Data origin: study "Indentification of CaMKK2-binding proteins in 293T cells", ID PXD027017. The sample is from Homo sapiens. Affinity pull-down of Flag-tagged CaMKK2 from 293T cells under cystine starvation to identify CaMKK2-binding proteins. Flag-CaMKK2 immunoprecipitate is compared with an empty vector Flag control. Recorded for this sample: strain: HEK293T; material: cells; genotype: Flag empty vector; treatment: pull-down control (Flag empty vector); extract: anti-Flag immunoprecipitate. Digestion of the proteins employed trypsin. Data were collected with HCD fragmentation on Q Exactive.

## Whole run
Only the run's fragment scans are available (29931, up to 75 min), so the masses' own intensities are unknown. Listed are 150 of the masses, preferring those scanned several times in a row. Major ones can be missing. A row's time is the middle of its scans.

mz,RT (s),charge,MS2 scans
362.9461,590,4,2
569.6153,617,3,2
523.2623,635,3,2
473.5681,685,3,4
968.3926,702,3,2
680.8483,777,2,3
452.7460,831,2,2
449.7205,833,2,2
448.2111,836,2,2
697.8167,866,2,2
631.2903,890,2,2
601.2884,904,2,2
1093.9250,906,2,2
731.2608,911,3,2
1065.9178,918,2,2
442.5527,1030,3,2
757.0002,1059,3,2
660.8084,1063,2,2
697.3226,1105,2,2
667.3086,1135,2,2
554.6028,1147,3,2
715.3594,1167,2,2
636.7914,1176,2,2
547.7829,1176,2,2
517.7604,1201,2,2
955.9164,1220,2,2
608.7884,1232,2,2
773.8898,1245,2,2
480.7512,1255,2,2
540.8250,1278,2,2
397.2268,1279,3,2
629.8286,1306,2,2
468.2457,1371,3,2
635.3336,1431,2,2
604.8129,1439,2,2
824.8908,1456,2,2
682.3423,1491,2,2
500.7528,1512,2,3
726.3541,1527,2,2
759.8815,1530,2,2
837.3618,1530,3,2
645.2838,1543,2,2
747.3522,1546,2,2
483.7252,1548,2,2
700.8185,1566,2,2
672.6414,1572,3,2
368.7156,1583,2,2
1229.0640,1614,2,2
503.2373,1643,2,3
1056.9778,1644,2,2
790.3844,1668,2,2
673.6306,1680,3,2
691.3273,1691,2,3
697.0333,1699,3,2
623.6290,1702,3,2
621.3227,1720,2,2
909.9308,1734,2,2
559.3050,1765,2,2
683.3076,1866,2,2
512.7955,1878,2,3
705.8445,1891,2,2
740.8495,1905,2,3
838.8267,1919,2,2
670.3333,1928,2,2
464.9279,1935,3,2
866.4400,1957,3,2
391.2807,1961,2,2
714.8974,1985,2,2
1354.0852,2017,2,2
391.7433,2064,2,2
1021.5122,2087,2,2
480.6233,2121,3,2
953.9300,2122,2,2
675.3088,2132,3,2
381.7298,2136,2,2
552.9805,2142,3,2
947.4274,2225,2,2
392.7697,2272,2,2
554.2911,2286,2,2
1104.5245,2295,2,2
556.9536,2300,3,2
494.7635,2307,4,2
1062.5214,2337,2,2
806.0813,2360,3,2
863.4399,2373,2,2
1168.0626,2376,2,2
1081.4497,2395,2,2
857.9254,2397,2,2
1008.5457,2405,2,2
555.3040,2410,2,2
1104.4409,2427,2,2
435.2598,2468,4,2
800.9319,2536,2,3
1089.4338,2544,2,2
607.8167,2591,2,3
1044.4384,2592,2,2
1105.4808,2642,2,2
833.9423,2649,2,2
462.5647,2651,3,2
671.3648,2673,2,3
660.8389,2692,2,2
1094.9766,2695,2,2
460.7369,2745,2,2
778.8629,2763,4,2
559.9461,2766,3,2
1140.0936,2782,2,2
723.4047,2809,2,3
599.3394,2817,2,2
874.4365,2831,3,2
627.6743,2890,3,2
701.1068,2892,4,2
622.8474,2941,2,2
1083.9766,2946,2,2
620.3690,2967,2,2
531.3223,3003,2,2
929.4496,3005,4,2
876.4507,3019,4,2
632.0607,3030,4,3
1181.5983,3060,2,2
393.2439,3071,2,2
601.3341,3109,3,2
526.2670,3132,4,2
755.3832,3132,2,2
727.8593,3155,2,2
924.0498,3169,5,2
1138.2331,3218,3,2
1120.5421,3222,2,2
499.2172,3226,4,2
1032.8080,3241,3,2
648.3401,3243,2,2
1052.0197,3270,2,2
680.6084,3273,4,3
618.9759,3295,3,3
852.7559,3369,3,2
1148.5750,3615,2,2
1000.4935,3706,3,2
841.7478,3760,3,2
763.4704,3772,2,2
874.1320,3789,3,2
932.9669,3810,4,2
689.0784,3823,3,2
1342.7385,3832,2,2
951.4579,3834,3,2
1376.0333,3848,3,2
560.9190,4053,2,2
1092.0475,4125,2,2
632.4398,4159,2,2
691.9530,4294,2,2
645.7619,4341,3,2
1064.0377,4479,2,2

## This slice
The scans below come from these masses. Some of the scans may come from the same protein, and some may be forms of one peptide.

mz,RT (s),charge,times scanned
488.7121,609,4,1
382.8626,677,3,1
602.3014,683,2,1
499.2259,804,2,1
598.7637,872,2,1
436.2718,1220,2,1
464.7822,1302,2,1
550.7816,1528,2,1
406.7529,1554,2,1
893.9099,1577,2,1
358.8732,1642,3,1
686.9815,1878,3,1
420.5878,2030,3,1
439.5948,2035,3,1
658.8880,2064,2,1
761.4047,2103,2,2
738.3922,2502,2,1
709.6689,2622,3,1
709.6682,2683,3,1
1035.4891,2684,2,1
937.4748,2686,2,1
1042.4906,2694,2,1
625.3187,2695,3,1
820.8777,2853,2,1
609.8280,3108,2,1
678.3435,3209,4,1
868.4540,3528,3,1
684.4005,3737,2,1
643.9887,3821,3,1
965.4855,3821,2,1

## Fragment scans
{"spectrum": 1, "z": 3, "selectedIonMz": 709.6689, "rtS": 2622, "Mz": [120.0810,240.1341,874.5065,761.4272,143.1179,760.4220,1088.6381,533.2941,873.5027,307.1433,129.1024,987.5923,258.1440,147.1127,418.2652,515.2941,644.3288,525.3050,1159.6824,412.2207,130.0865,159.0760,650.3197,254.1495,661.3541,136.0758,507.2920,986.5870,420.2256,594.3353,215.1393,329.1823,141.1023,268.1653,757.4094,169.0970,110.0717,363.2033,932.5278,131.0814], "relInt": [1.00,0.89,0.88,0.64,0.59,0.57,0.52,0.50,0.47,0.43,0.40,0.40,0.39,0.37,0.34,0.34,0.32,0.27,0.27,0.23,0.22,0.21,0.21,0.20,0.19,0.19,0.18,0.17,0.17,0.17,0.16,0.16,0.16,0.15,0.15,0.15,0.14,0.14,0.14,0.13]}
Marked peaks:
mz,ion
120.08,Imm-F
129.10,y1-H2O
130.09,y1-NH3
147.11,y1
240.13,b2-H2O
258.14,b2
307.14,y2
420.23,y3
650.32,y5
757.41,b7
Potential peptides:
#1 KEDLISAFGTDD[Carbamidomethyl]QTEIC[Carbamidomethyl]K [long shot]
#2 KEDLISAFGTD[Carbamidomethyl]DQTEIC[Carbamidomethyl]K [long shot]
The fragments leave the site open.
Protein: Ribosome maturation protein SBDS (SBDS, Q9Y3A5), if the peptide is right

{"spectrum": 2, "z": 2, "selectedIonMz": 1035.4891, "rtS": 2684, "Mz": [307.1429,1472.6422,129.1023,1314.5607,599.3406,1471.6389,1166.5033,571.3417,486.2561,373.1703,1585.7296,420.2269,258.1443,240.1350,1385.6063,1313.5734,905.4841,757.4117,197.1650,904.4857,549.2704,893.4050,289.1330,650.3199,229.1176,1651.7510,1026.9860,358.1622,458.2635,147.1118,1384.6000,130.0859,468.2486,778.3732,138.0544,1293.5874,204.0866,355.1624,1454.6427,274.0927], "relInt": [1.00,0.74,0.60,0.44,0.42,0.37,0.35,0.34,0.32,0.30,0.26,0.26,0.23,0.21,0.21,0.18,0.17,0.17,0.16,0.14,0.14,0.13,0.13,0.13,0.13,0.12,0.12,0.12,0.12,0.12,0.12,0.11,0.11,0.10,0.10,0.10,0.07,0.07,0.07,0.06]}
Marked peaks:
mz,ion
129.10,y1-H2O
130.09,y1-NH3
147.11,y1
229.12,DL internal
240.14,b2-H2O
258.14,b2
289.13,y2-H2O
307.14,y2
355.16,b3-H2O
358.16,EDL internal
373.17,b3
420.23,y3
458.26,a4
468.25,b4-H2O
486.26,b4
549.27,y4
571.34,a5
599.34,b5
650.32,y5
757.41,b7
778.37,y6
893.41,y7
904.49,b8
1026.99,parent-NH3++
1166.50,y10
1313.57,y11
1384.60,y12
1471.64,y13
Potential peptides:
#1 KEDLISAFGTDDQTEIC[Carbamidomethyl]K [near certain]
Protein: Ribosome maturation protein SBDS (SBDS, Q9Y3A5)

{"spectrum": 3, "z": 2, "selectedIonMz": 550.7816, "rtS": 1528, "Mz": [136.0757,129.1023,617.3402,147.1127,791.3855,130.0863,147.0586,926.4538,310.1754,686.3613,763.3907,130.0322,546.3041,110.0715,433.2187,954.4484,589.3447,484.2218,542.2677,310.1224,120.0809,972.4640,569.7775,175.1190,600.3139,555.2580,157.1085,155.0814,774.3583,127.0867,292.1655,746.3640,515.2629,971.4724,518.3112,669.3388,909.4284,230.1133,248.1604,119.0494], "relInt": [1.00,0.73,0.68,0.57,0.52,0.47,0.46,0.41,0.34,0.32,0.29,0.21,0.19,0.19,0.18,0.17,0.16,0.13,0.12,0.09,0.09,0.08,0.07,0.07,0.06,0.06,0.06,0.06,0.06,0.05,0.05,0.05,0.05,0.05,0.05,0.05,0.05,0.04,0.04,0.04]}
Marked peaks:
mz,ion
120.08,Imm-F
129.10,y1-H2O
130.09,y1-NH3
136.08,Imm-Y
147.11,y1
292.17,y2-H2O
310.18,y2
433.22,b3
484.22,y3
518.31,a4
542.27,parent-NH3++
546.30,b4
555.26,y4
589.34,a5
600.31,b5-NH3
617.34,b5
763.39,a6
774.36,b6-NH3
791.39,b6
926.45,a7
954.45,b7
Potential peptides:
#1 RFEIAC[Propionamide]YK [very likely]
Protein: Ribosome maturation protein SBDS (SBDS, Q9Y3A5)

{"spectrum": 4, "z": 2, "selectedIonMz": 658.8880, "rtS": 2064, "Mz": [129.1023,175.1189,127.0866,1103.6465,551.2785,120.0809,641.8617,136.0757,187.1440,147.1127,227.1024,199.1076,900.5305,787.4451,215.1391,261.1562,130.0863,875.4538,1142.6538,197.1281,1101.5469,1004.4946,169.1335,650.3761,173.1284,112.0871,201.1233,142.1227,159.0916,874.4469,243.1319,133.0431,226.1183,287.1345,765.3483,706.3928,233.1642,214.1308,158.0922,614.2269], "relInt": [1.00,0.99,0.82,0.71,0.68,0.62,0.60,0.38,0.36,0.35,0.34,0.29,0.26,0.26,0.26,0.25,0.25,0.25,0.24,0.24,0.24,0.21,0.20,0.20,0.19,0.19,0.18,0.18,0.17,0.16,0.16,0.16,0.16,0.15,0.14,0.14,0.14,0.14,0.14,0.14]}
Marked peaks:
mz,ion
112.09,Imm-R-NH3
136.08,Imm-Y
158.09,y1-NH3
175.12,y1
214.13,b1
287.13,y2-NH3
650.38,parent-NH3++
787.45,b6
900.53,b7
1103.65,y9
1142.65,b9
Potential peptides:
#1 [Carbamidomethyl]-RPYTVILIER [long shot]
Protein: Ribosome maturation protein SBDS (SBDS, Q9Y3A5), if the peptide is right

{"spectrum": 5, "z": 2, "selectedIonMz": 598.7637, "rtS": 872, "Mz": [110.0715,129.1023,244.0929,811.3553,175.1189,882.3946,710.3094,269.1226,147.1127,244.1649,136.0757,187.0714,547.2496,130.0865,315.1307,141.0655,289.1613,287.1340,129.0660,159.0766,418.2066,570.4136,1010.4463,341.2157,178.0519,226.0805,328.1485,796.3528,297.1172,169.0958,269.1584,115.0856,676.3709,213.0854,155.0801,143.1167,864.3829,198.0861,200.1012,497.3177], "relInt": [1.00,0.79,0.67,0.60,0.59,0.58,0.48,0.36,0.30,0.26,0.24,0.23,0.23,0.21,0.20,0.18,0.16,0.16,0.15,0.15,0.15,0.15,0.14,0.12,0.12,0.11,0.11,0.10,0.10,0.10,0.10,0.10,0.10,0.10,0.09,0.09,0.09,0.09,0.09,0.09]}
Marked peaks:
mz,ion
129.07,GA internal
136.08,Imm-Y
159.08,a2
175.12,y1
187.07,b2
200.10,GAA internal
226.08,b3-H2O
244.09,b3
287.13,a4
289.16,y2
297.12,b4-H2O
315.13,b4
418.21,y3
547.25,y4
710.31,y5
811.36,y6
864.38,y7-H2O
882.39,y7
1010.45,y9
Potential peptides:
#1 ADGAATYEENR [near certain]
Protein: Sphingosine kinase 2 (SPHK2, Q9NRA0)

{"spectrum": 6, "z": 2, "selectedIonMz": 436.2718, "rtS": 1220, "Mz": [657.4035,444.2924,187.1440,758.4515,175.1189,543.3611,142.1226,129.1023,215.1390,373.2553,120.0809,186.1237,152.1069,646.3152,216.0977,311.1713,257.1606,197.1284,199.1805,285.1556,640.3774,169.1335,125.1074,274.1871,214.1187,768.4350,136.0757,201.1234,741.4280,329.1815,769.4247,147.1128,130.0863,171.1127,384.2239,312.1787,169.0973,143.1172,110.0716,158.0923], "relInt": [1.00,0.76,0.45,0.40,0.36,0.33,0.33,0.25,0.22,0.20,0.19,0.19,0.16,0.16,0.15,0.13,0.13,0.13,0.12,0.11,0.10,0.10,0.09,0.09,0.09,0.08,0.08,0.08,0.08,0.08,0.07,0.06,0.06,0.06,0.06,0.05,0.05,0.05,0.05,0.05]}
Marked peaks:
mz,ion
143.12,VA-CO internal
158.09,y1-NH3
171.11,VA internal
175.12,y1
186.12,NV-CO internal
187.14,a2
197.13,b2-H2O
214.12,NV internal
215.14,b2
216.10,TN internal
257.16,y2-NH3
274.19,y2
285.16,NVA internal
311.17,b3-H2O
329.18,b3
373.26,y3
384.22,NVAV internal
444.29,y4
543.36,y5
640.38,y6-NH3
657.40,y6
741.43,y7-NH3
758.45,y7
Potential peptides:
#1 LTNVAVVR [near certain]
Protein: Ribosome maturation protein SBDS (SBDS, Q9Y3A5)

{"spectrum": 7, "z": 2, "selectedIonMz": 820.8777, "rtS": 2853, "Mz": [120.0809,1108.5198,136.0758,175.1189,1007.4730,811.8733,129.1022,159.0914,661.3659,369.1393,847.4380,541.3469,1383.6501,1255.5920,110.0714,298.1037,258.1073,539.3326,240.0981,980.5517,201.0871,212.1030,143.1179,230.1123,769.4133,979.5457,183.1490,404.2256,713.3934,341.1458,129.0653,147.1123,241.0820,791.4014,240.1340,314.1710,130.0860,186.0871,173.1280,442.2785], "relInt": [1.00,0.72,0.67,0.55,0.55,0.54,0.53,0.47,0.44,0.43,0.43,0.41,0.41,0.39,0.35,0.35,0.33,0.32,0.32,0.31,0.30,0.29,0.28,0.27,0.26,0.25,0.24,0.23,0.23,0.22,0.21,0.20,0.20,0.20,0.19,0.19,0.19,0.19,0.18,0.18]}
Marked peaks:
mz,ion
120.08,Imm-F
129.07,GA internal
159.09,Imm-W
175.12,y1
230.11,a2
240.10,b2-H2O
241.08,b2-NH3
258.11,b2
298.10,b3-NH3
369.14,b4-NH3
404.23,y4
661.37,y7
811.87,parent-H2O++
847.44,y8
1007.47,y9
1108.52,y10
1255.59,y11
1383.65,y13
Potential peptides:
#1 QEGAFTC[Carbamidomethyl]WSAVTGAR [near certain]
Protein: DNA-(apurinic or apyrimidinic site) endonuclease 2 (APEX2, Q9UBZ4)

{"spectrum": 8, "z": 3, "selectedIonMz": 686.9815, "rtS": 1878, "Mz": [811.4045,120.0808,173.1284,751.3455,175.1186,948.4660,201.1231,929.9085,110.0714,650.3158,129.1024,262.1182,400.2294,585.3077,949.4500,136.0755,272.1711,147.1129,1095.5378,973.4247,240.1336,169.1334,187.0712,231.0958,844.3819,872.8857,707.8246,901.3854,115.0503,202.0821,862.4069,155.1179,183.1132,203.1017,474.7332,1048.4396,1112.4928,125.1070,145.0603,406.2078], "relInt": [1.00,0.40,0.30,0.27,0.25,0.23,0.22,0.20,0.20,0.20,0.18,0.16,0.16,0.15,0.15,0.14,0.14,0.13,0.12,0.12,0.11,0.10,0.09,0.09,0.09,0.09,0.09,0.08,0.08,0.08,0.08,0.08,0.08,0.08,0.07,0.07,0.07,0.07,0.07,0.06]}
Marked peaks:
mz,ion
110.07,Imm-H
115.05,GG internal
120.08,Imm-F
145.06,SG internal
173.13,a2
175.12,y1
183.11,b2-H2O
187.07,GE internal
201.12,b2
202.08,SGG internal
240.13,b3-H2O
400.23,y3
406.21,y7++
474.73,y8++
585.31,y5
650.32,y11++
707.82,y12++
751.35,y13++
811.40,y7
844.38,y15++
872.89,y16++
901.39,y17++
929.91,y18++
948.47,y8
973.42,y19++
1095.54,y9
Potential peptides:
#1 LSGGGGESDGFFHPEGQPQR [near certain]
Protein: RNA-binding protein 33 (RBM33, Q96EV2)

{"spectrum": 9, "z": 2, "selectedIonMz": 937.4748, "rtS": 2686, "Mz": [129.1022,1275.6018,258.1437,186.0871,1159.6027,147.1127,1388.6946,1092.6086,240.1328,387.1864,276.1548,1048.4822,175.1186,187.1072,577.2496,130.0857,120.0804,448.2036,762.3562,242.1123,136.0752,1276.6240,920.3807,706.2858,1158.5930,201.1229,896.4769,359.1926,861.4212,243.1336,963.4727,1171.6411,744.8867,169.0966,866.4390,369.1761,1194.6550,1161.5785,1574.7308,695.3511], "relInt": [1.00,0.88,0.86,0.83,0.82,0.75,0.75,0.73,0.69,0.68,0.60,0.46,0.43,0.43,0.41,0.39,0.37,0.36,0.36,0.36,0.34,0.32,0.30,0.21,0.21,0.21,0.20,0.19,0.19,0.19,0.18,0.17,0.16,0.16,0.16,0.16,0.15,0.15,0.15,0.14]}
Marked peaks:
mz,ion
129.10,y1-H2O
130.09,y1-NH3
147.11,y1
201.12,SL internal
240.13,b3-H2O
243.13,LE internal
258.14,b3
276.15,y2
359.19,a4
369.18,b4-H2O
387.19,b4
448.20,y4
577.25,y5
706.29,y6
920.38,y8
1048.48,y9
1161.58,y10
1275.60,y11
1388.69,y12
Potential peptides:
#1 GSLEVLNLKDVEEGDEK [near certain]
Protein: Ribosome maturation protein SBDS (SBDS, Q9Y3A5)

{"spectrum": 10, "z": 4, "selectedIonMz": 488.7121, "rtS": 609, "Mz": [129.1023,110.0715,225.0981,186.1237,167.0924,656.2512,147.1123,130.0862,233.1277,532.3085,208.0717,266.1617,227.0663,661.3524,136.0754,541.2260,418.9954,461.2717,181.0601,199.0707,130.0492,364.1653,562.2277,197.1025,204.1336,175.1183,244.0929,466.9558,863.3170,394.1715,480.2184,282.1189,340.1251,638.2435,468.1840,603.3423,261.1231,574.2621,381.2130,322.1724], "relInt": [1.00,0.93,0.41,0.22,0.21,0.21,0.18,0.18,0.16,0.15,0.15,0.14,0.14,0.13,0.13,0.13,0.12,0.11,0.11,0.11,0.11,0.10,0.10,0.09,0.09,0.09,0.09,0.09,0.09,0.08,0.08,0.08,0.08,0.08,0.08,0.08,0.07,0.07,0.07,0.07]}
Marked peaks:
mz,ion
129.10,y1-H2O
130.09,y1-NH3
147.11,y1
227.07,b2-H2O
244.09,EGG internal
322.17,y6-H2O++
364.17,y10+++
461.27,y4
532.31,y5
541.23,b5-H2O
574.26,y11++
656.25,b6-H2O
661.35,y6
Potential peptides:
#1 EDGKEDEGGNEEEAGKEK with an M+2 precursor [very likely]
Protein: High mobility group nucleosome-binding domain-containing protein 5 (HMGN5, P82970)

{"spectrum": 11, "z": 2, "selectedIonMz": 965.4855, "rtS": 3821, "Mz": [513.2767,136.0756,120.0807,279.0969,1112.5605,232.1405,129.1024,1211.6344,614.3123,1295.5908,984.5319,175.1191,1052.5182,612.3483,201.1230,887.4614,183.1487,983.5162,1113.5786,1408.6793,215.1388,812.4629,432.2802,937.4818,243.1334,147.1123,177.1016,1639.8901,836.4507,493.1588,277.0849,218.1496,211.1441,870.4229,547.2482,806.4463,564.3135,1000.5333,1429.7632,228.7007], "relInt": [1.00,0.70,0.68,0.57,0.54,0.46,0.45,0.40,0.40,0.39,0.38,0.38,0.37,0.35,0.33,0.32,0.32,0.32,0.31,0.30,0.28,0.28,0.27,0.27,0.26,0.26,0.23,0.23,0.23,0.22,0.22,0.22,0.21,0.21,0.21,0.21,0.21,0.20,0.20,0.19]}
Marked peaks:
mz,ion
120.08,Imm-F
129.10,y1-H2O
147.11,y1
201.12,b2
218.15,y2
432.28,y4
493.16,SM[Oxidation]EE internal
836.45,y7
983.52,y8
1112.56,y9
1211.63,y10
Potential peptides:
#1 LSM[Oxidation]EELVEFFQETLAK [very likely]
Protein: USP6 N-terminal-like protein (USP6NL, Q92738)

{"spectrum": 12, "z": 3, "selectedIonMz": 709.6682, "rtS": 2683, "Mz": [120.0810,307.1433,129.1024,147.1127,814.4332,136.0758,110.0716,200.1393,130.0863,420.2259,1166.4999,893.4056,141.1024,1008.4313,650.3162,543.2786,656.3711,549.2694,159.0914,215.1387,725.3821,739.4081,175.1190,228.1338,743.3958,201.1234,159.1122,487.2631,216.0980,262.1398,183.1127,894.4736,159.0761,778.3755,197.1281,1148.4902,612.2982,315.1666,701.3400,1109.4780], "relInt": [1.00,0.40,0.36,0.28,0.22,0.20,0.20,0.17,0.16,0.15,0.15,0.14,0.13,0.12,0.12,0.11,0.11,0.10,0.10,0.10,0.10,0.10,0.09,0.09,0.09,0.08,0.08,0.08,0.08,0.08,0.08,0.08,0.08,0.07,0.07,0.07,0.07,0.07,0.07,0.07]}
Marked peaks:
mz,ion
120.08,Imm-F
129.10,y1-H2O
130.09,y1-NH3
147.11,y1
159.08,SA internal
183.11,IS-H2O internal
201.12,IS internal
307.14,y2
315.17,b2
420.23,y3
543.28,b4
549.27,y4
650.32,y5
725.38,b6-H2O
743.40,b6
778.38,y6
814.43,b7
893.41,y7
1008.43,y8
1109.48,y9
1148.49,y10-H2O
1166.50,y10
Potential peptides:
#1 KE[Carbamidomethyl]DLISAFGTDDQTEIC[Carbamidomethyl]K [long shot]
#2 [Carbamidomethyl]-KEDLISAFGTDDQTEIC[Carbamidomethyl]K [long shot]
#3 KED[Carbamidomethyl]LISAFGTDDQTEIC[Carbamidomethyl]K [long shot]
The fragments leave the site open.
Protein: Ribosome maturation protein SBDS (SBDS, Q9Y3A5), if the peptide is right

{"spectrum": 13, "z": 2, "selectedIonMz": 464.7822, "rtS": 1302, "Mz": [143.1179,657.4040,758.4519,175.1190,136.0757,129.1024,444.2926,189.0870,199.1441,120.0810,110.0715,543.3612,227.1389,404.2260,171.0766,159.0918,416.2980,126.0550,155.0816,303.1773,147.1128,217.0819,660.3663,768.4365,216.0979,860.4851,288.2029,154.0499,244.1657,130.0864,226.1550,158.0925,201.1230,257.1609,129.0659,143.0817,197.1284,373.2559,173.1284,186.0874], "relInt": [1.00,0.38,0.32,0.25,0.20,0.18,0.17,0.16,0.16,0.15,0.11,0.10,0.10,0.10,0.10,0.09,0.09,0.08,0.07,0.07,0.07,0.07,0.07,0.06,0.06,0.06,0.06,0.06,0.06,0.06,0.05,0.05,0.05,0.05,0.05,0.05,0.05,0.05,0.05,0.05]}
Relative to scan 6, this peptide measures about 57.02 Da heavier. Recurring here: scan 6's y1, y3, y4, y5, y6 and y7.
Marked peaks:
mz,ion
143.12,a1
158.09,y1-NH3
175.12,y1
199.14,VV internal
216.10,TN internal
244.17,a2
257.16,y2-NH3
373.26,y3
444.29,y4
543.36,y5
657.40,y6
758.45,y7
Potential peptides:
#1 [Carbamidomethyl]-LTNVAVVR [very likely]
Protein: Ribosome maturation protein SBDS (SBDS, Q9Y3A5)

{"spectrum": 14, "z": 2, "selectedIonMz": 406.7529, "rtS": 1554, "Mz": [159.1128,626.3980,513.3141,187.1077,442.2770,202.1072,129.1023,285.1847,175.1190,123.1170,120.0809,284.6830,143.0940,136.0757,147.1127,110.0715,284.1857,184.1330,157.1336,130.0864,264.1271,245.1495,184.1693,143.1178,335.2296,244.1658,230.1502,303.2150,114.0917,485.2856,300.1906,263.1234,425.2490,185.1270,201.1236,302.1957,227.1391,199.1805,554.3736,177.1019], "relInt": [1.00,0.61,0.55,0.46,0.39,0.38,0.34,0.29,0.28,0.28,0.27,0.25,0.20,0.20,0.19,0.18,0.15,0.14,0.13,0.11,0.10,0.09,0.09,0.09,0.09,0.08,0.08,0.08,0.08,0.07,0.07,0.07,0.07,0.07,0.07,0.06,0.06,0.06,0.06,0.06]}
Marked peaks:
mz,ion
157.13,LA-CO internal
159.11,a2
175.12,y1
185.13,LA internal
187.11,b2
300.19,b3
425.25,y4-NH3
442.28,y4
513.31,y5
626.40,y6
Potential peptides:
#1 SVLAGPLR [very likely]
Protein: DNA-(apurinic or apyrimidinic site) endonuclease 2 (APEX2, Q9UBZ4)

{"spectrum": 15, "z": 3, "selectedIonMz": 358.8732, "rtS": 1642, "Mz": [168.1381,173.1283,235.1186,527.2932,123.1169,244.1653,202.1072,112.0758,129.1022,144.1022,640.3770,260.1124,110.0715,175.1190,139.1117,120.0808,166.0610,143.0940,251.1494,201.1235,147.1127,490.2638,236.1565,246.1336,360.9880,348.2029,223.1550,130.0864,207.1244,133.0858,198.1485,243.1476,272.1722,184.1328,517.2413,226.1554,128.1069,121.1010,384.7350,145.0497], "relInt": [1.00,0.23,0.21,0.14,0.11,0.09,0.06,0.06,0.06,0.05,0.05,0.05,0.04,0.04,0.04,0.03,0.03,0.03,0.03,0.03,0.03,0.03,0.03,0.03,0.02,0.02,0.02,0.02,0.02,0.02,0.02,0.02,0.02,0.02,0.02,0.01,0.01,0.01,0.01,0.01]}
Marked peaks:
mz,ion
110.07,Imm-H
173.13,a2
175.12,y1
201.12,b2
272.17,y2
527.29,y5
640.38,y6
Potential peptides:
#1 SLPHLPGTPR [likely]
Protein: Ensconsin (MAP7, Q14244), if the peptide is right

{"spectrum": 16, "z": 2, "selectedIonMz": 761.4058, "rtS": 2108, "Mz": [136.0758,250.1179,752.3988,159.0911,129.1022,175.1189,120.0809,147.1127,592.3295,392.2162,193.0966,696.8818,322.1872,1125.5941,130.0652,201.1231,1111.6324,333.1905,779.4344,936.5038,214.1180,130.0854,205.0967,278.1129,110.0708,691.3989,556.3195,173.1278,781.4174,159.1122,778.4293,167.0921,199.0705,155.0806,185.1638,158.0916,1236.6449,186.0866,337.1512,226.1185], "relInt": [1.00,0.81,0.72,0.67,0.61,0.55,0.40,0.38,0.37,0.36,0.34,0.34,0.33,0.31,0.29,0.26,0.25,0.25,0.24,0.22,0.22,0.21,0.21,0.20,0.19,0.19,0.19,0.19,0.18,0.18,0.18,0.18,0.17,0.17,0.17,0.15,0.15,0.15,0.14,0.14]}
Marked peaks:
mz,ion
120.08,Imm-F
158.09,y1-NH3
175.12,y1
333.19,y3
696.88,y12++
752.40,parent-H2O++
781.42,y7
1236.64,y11
Potential peptides:
#1 ERENVLFLTSGTR [very likely]
Protein: Ensconsin (MAP7, Q14244)

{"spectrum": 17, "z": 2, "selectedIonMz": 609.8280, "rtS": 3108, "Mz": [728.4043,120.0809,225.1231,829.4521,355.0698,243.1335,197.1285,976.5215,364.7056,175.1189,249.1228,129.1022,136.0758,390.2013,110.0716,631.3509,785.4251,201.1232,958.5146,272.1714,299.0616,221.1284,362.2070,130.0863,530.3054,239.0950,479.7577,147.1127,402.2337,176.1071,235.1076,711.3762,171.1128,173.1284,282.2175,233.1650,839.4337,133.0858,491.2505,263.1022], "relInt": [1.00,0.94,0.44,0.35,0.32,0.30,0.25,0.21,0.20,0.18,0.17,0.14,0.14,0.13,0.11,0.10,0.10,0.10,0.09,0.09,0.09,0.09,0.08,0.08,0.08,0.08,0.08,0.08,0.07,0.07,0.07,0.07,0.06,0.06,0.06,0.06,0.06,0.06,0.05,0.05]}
Marked peaks:
mz,ion
120.08,Imm-F
175.12,y1
221.13,FT-CO internal
225.12,b2-H2O
243.13,b2
249.12,FT internal
362.21,a3
364.71,y6++
390.20,b3
479.76,y8-H2O++
491.25,b4
530.31,y4
631.35,y5
711.38,y6-NH3
728.40,y6
829.45,y7
958.51,y8-H2O
976.52,y8
Potential peptides:
#1 [Acetyl]-SIFTPTNQIR [near certain]
Protein: Ribosome maturation protein SBDS (SBDS, Q9Y3A5)

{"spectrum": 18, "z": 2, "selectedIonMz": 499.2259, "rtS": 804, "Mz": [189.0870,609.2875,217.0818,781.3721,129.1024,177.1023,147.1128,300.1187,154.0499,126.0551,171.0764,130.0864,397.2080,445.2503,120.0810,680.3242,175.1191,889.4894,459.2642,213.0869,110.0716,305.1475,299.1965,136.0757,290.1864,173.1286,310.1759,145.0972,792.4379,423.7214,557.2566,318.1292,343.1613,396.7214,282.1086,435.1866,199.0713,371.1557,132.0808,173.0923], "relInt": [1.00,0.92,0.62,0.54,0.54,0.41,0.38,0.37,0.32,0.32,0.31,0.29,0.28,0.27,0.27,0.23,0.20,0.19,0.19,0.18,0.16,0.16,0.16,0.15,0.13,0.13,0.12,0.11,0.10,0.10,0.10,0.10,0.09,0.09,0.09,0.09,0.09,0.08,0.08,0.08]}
Marked peaks:
mz,ion
129.10,y1-H2O
130.09,y1-NH3
136.08,Imm-Y
145.10,TA-CO internal
147.11,y1
173.09,TA internal
189.09,a2
199.07,b2-H2O
213.09,PD internal
217.08,b2
300.12,b3-H2O
305.15,y5++
310.18,y2
318.13,b3
371.16,b4-H2O
397.21,y3
609.29,y5
680.32,y6
781.37,y7
Potential peptides:
#1 SETAPDSYK [near certain]
Protein: Ensconsin (MAP7, Q14244)

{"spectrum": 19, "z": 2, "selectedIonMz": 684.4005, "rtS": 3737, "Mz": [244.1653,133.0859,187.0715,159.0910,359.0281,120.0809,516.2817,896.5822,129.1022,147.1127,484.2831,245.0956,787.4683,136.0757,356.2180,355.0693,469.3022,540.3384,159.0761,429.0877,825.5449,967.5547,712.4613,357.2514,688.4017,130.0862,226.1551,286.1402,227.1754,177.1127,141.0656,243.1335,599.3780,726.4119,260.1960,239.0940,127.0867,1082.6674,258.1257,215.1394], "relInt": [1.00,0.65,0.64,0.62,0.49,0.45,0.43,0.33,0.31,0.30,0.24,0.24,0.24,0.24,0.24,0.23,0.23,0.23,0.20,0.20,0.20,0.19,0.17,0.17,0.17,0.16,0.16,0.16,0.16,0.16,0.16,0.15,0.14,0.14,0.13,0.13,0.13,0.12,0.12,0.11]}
Marked peaks:
mz,ion
129.10,y1-H2O
130.09,y1-NH3
147.11,y1
159.08,a2
159.09,Imm-W
187.07,b2
226.16,y2-H2O
244.17,y2
286.14,b3
356.22,LLE internal
357.25,y3
469.30,LLLE internal
599.38,y5
712.46,y6
825.54,y7
896.58,y8
1082.67,y9
Potential peptides:
#1 GEVWALLLEIPK [near certain]
Protein: USP6 N-terminal-like protein (USP6NL, Q92738)

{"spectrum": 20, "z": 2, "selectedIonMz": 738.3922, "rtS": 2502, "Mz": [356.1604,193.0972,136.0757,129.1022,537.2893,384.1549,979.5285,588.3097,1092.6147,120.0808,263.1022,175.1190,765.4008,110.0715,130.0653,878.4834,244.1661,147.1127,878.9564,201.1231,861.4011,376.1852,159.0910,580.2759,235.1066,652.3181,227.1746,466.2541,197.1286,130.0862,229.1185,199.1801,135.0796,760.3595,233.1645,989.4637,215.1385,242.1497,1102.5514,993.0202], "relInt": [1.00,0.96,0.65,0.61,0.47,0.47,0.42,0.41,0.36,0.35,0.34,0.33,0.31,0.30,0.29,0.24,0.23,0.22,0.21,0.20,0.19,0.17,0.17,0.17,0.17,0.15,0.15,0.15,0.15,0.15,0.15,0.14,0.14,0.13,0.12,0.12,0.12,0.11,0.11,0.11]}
Marked peaks:
mz,ion
110.07,Imm-H
136.08,Imm-Y
175.12,y1
193.10,a1
197.13,IT-H2O internal
199.18,II-CO internal
201.12,ID-CO internal
215.14,IT internal
227.17,II internal
229.12,ID internal
356.16,a2
384.15,b2
466.25,y4
537.29,y5
580.28,b4-H2O
652.32,y6
765.40,y7
878.48,y8
979.53,y9
1092.61,y10
Potential peptides:
#1 [Carbamidomethyl]-YYITIIDAPGHR [long shot]
Protein: Elongation factor 1-alpha 2 (EEF1A2, Q05639), if the peptide is right

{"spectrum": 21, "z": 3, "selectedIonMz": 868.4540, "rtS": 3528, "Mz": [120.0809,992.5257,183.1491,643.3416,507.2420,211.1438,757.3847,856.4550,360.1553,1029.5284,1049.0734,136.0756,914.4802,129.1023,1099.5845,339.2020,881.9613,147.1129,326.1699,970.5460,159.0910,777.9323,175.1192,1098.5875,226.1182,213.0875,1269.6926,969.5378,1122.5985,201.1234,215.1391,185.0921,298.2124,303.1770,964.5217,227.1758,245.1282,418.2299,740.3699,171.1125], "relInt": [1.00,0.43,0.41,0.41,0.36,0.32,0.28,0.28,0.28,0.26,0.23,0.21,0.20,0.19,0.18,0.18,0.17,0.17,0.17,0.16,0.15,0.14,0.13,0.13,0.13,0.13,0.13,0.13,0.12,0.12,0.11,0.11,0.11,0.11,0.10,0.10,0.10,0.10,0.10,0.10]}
Marked peaks: nothing assigned
Potential peptides: no reliable match

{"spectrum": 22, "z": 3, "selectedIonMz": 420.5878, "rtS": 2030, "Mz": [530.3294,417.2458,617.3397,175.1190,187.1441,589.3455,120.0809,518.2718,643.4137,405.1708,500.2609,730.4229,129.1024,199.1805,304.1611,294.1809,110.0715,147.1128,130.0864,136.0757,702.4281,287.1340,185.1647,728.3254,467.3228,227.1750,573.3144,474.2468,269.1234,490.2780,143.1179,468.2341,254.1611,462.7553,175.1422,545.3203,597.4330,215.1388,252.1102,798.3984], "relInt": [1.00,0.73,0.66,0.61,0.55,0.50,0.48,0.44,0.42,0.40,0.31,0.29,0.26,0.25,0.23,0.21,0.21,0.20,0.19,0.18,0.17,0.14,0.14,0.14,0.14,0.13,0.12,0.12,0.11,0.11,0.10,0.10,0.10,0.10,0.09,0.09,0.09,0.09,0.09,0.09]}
Marked peaks:
mz,ion
136.08,Imm-Y
175.12,y1
199.18,IL-CO internal
227.18,IL internal
254.16,b2
287.13,y2-NH3
304.16,y2
417.25,y3
490.28,a4
500.26,b4-H2O
518.27,b4
530.33,y4
589.35,a5
617.34,b5
643.41,y5
702.43,a6
730.42,b6
Potential peptides:
#1 RPYTVILIER [near certain]
Protein: Ribosome maturation protein SBDS (SBDS, Q9Y3A5)

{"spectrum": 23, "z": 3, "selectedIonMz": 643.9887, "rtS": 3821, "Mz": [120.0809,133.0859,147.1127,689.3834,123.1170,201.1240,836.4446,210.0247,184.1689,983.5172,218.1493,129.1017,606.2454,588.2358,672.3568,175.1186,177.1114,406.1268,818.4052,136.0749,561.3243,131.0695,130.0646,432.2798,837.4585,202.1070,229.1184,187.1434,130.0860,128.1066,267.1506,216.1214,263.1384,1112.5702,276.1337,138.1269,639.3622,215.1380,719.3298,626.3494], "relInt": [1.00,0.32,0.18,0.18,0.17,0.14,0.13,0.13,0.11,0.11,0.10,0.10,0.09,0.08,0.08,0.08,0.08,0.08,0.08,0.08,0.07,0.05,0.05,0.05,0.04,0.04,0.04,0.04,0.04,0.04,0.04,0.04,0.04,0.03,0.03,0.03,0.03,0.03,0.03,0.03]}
Same neutral mass as scan 11, in a different charge state and at about the same time. The peaks in common include that scan's b2, y1, y2, y4, y7, y8 and y9.
Marked peaks:
mz,ion
120.08,Imm-F
129.10,y1-H2O
130.09,y1-NH3
147.11,y1
187.14,TL-CO internal
201.12,b2
215.14,TL internal
218.15,y2
229.12,VE internal
276.13,FQ internal
406.13,M[Oxidation]EE internal
432.28,y4
561.32,y5
588.24,b5-H2O
606.25,b5
672.36,y6-NH3
689.38,y6
719.33,b6
818.41,b7
836.44,y7
983.52,y8
1112.57,y9
Potential peptides:
#1 LSM[Oxidation]EELVEFFQETLAK [near certain]
Protein: USP6 N-terminal-like protein (USP6NL, Q92738)

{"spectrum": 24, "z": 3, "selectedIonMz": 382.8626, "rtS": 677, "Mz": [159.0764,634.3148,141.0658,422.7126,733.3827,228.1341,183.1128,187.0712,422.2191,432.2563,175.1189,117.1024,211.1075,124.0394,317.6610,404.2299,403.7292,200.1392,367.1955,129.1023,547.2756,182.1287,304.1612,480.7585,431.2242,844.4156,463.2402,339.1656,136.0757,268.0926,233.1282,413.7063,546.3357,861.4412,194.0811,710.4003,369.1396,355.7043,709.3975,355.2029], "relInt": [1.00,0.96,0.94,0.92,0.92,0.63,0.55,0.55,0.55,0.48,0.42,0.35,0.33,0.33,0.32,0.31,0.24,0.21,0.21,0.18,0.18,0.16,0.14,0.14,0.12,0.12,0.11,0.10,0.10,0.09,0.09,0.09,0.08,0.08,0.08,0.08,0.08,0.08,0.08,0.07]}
Marked peaks:
mz,ion
159.08,a2
175.12,y1
187.07,b2
200.14,VQ-CO internal
228.13,VQ internal
304.16,y2
317.66,y5++
367.20,y6++
422.71,y7-NH3++
431.22,y7++
432.26,y3
480.76,y8++
634.31,y5
733.38,y6
844.42,y7-NH3
861.44,y7
Potential peptides:
#1 GEVQVSDKER [near certain]
Protein: Ribosome maturation protein SBDS (SBDS, Q9Y3A5)

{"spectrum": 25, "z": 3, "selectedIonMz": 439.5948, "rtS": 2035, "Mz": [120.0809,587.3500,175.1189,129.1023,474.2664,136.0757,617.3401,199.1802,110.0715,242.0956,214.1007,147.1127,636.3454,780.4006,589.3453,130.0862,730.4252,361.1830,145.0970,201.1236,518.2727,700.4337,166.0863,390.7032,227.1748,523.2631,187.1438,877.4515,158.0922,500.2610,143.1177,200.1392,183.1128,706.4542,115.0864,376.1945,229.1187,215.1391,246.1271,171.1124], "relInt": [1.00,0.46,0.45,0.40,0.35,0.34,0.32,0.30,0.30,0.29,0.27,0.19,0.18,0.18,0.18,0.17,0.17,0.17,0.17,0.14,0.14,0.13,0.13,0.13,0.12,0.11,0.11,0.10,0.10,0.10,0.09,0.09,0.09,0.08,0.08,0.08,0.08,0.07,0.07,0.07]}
Relative to scan 22, this peptide measures about 57.02 Da heavier. The peaks in common include scan 22's b4, b5, b6 and y1. Shifted by that mass: that scan's y2 to 361.18, y3 to 474.27, y4 to 587.35, y5 to 700.43.
Marked peaks:
mz,ion
136.08,Imm-Y
158.09,y1-NH3
175.12,y1
361.18,y2
474.27,y3
500.26,b4-H2O
518.27,b4
587.35,y4
589.35,a5
617.34,b5
700.43,y5
730.43,b6
Potential peptides:
#1 RPYTVILIE[Carbamidomethyl]R [very likely]
Protein: Ribosome maturation protein SBDS (SBDS, Q9Y3A5)

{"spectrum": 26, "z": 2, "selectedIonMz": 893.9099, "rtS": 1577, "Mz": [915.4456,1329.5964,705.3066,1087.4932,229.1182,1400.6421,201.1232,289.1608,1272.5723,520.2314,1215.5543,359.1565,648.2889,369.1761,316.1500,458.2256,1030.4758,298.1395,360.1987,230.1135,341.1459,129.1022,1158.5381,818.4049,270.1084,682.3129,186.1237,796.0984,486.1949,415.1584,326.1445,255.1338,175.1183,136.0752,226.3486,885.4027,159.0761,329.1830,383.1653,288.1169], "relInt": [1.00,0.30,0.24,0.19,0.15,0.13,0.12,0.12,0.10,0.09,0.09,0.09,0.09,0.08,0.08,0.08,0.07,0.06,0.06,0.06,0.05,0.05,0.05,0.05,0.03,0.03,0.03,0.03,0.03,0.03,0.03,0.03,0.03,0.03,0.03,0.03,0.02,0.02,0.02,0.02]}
Marked peaks:
mz,ion
159.08,SA internal
175.12,y1
201.12,a2
229.12,b2
230.11,SAA internal
270.11,GDP internal
288.12,ESA internal
289.16,y3
298.14,b3-H2O
316.15,b3
341.15,AGDP internal
359.16,ESAA internal
360.20,y4
369.18,b4-H2O
458.23,b5
520.23,y5
648.29,y7
682.31,b9-H2O
705.31,y8
818.40,y9
885.40,parent-NH3++
915.45,y10
1030.48,y11
1087.49,y12
1158.54,y13
1215.55,y14
1272.57,y15
1329.60,y16
1400.64,y17
Potential peptides:
#1 VESAAGGGAGDPLGGAC[Carbamidomethyl]AGGR [near certain]
Protein: SH2 domain-containing adapter protein B (SHB, Q15464)

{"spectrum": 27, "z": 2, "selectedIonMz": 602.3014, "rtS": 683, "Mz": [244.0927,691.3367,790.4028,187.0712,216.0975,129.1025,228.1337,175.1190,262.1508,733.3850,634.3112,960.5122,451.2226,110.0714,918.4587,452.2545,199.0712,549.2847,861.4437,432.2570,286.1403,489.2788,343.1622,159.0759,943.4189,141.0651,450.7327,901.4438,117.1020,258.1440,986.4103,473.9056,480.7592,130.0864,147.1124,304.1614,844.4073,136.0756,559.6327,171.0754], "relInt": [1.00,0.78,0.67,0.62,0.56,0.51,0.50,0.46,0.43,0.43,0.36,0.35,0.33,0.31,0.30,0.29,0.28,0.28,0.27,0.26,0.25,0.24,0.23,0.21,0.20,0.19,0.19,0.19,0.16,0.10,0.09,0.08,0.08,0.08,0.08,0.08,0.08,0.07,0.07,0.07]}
Marked peaks: nothing assigned
Potential peptides: not identified

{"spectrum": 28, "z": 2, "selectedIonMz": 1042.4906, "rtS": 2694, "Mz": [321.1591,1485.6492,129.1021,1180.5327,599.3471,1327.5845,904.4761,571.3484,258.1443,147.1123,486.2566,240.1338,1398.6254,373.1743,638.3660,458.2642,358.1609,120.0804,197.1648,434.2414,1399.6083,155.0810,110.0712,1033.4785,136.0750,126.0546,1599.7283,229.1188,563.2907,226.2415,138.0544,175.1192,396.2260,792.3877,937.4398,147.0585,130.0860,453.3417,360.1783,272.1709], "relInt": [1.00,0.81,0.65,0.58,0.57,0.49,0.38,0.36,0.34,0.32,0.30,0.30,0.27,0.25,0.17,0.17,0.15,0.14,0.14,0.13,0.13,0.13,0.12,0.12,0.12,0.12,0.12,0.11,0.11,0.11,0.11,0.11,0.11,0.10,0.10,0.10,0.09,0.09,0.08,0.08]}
Compared with scan 2, this peptide measures about 14.00 Da heavier. Shared peaks include that scan's b2, b3, b4, b5, b8 and y1. Moved by the same mass: scan 2's y3 to 434.24, y6 to 792.39, y10 to 1180.53, y11 to 1327.58, y12 to 1398.63.
Marked peaks:
mz,ion
120.08,Imm-F
129.10,y1-H2O
130.09,y1-NH3
147.11,y1
229.12,DL internal
240.13,b2-H2O
258.14,b2
321.16,y2
358.16,EDL internal
373.17,b3
434.24,y3
458.26,a4
486.26,b4
563.29,y4
571.35,a5
599.35,b5
792.39,y6
904.48,b8
1033.48,parent-H2O++
1180.53,y10
1327.58,y11
1398.63,y12
1485.65,y13
Potential peptides:
#1 KEDLISAFGTDDQTEIC[Propionamide]K [very likely]
Protein: Ribosome maturation protein SBDS (SBDS, Q9Y3A5)

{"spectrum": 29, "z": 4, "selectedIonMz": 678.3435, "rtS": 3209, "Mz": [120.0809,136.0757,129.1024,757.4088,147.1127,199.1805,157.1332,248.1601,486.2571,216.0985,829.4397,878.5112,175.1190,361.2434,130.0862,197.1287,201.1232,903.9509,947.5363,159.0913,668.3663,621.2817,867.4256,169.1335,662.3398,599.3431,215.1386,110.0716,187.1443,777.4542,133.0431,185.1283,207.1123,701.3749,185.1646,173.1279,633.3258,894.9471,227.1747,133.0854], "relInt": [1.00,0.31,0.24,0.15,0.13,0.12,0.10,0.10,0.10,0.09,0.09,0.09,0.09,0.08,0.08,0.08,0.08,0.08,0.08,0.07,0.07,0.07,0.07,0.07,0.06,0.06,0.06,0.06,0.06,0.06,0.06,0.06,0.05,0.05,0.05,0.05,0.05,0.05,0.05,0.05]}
Marked peaks:
mz,ion
120.08,Imm-F
129.10,y1-H2O
130.09,y1-NH3
133.04,Imm-C(cam)
147.11,y1
173.13,IS-CO internal
187.14,LT-CO internal
197.13,LT-H2O internal
199.18,LI-CO internal
201.12,IS internal
215.14,LT internal
227.17,LI internal
248.16,y2
361.24,y3
486.26,b4
599.34,b5
668.37,b6-H2O
701.37,y11-NH3++
757.41,b7
894.95,y15-H2O++
903.95,y15++
947.54,y7
Potential peptides:
#1 KEDLISAFGTDDQTEIC[Carbamidomethyl]K[Carbamidomethyl]QILTK [long shot]
Protein: Ribosome maturation protein SBDS (SBDS, Q9Y3A5), if the peptide is right

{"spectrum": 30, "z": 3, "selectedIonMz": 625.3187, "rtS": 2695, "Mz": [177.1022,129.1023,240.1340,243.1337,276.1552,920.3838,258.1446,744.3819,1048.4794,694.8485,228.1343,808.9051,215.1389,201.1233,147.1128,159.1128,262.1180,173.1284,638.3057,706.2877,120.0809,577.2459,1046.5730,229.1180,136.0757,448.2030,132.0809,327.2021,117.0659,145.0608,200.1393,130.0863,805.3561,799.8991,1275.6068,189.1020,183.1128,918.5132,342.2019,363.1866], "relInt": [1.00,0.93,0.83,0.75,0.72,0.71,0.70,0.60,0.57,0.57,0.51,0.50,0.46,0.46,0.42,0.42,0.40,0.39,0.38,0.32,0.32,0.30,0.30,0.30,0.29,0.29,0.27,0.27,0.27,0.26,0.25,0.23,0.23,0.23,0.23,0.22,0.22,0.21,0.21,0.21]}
Same neutral mass as scan 9, at another charge and at about the same time. Shared peaks include that scan's y1, y2, y4, y5, y6, y8, y9 and y11.
Marked peaks:
mz,ion
117.07,a2
129.10,y1-H2O
130.09,y1-NH3
145.06,b2
147.11,y1
173.13,SL-CO internal
183.11,SL-H2O internal
200.14,LN-CO internal
201.12,SL internal
215.14,LE-CO internal
228.13,LN internal
229.12,EV internal
240.13,b3-H2O
243.13,LE internal
258.14,b3
276.16,y2
327.20,VLN internal
342.20,LEV internal
448.20,y4
577.25,y5
638.31,y11++
694.85,y12++
706.29,y6
744.38,y13++
799.90,b15++
805.36,y7
808.91,y14++
920.38,y8
1048.48,y9
1275.61,y11
Potential peptides:
#1 GSLEVLNLKDVEEGDEK [near certain]
Protein: Ribosome maturation protein SBDS (SBDS, Q9Y3A5)

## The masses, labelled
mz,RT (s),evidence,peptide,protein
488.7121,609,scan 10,EDGKEDEGGNEEEAGKEK with an M+2 precursor,HMGN5
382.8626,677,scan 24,GEVQVSDKER,SBDS
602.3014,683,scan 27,not assigned,-
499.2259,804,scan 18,SETAPDSYK,MAP7
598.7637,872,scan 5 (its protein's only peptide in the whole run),ADGAATYEENR,SPHK2 (rests on one peptide)
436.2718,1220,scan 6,LTNVAVVR,SBDS
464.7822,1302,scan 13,[Carbamidomethyl]-LTNVAVVR,SBDS
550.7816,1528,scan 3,RFEIAC[Propionamide]YK,SBDS
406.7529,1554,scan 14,SVLAGPLR,APEX2
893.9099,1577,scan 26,VESAAGGGAGDPLGGAC[Carbamidomethyl]AGGR,SHB
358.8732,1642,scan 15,SLPHLPGTPR (uncertain),"MAP7, if the peptide is right"
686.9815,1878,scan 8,LSGGGGESDGFFHPEGQPQR,RBM33
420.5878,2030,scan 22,RPYTVILIER,SBDS
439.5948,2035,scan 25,RPYTVILIE[Carbamidomethyl]R,SBDS
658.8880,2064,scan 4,[Carbamidomethyl]-RPYTVILIER (only a guess),"SBDS, if the peptide is right"
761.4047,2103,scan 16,ERENVLFLTSGTR,MAP7
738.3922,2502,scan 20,[Carbamidomethyl]-YYITIIDAPGHR (only a guess),"EEF1A2, if the peptide is right"
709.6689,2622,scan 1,KEDLISAFGTDD[Carbamidomethyl]QTEIC[Carbamidomethyl]K (only a guess),"SBDS, if the peptide is right"
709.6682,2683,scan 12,KE[Carbamidomethyl]DLISAFGTDDQTEIC[Carbamidomethyl]K (only a guess),"SBDS, if the peptide is right"
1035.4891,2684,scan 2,KEDLISAFGTDDQTEIC[Carbamidomethyl]K,SBDS
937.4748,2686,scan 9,GSLEVLNLKDVEEGDEK,SBDS
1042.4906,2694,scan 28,KEDLISAFGTDDQTEIC[Propionamide]K,SBDS
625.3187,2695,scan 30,GSLEVLNLKDVEEGDEK,SBDS
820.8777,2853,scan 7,QEGAFTC[Carbamidomethyl]WSAVTGAR,APEX2
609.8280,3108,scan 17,[Acetyl]-SIFTPTNQIR,SBDS
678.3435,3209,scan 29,KEDLISAFGTDDQTEIC[Carbamidomethyl]K[Carbamidomethyl]QILTK (only a guess),"SBDS, if the peptide is right"
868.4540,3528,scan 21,not assigned,-
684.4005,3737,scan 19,GEVWALLLEIPK,USP6NL
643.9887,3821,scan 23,LSM[Oxidation]EELVEFFQETLAK,USP6NL
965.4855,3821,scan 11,LSM[Oxidation]EELVEFFQETLAK,USP6NL

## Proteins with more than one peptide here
- Scans 2, 3, 6, 9, 13, 17, 22, 24, 25, 28 and 30: 7 peptides of Ribosome maturation protein SBDS (SBDS, Q9Y3A5). These scans cover residues 2-19, 26-33, 68-85, 91-100, 126-135 and 232-248 of its 250 residues. Scans 1, 4, 12 and 29 may belong here too.
- Scans 7 and 14: 2 peptides of DNA-(apurinic or apyrimidinic site) endonuclease 2 (APEX2, Q9UBZ4). These scans cover residues 254-268 and 458-465 of its 518 residues.
- Scans 11, 19 and 23: 2 peptides of USP6 N-terminal-like protein (USP6NL, Q92738). These scans cover residues 107-118 and 314-329 of its 828 residues.
- Scans 16 and 18: 2 peptides of Ensconsin (MAP7, Q14244). These scans cover residues 20-28 and 299-311 of its 749 residues. Scan 15 may belong here too.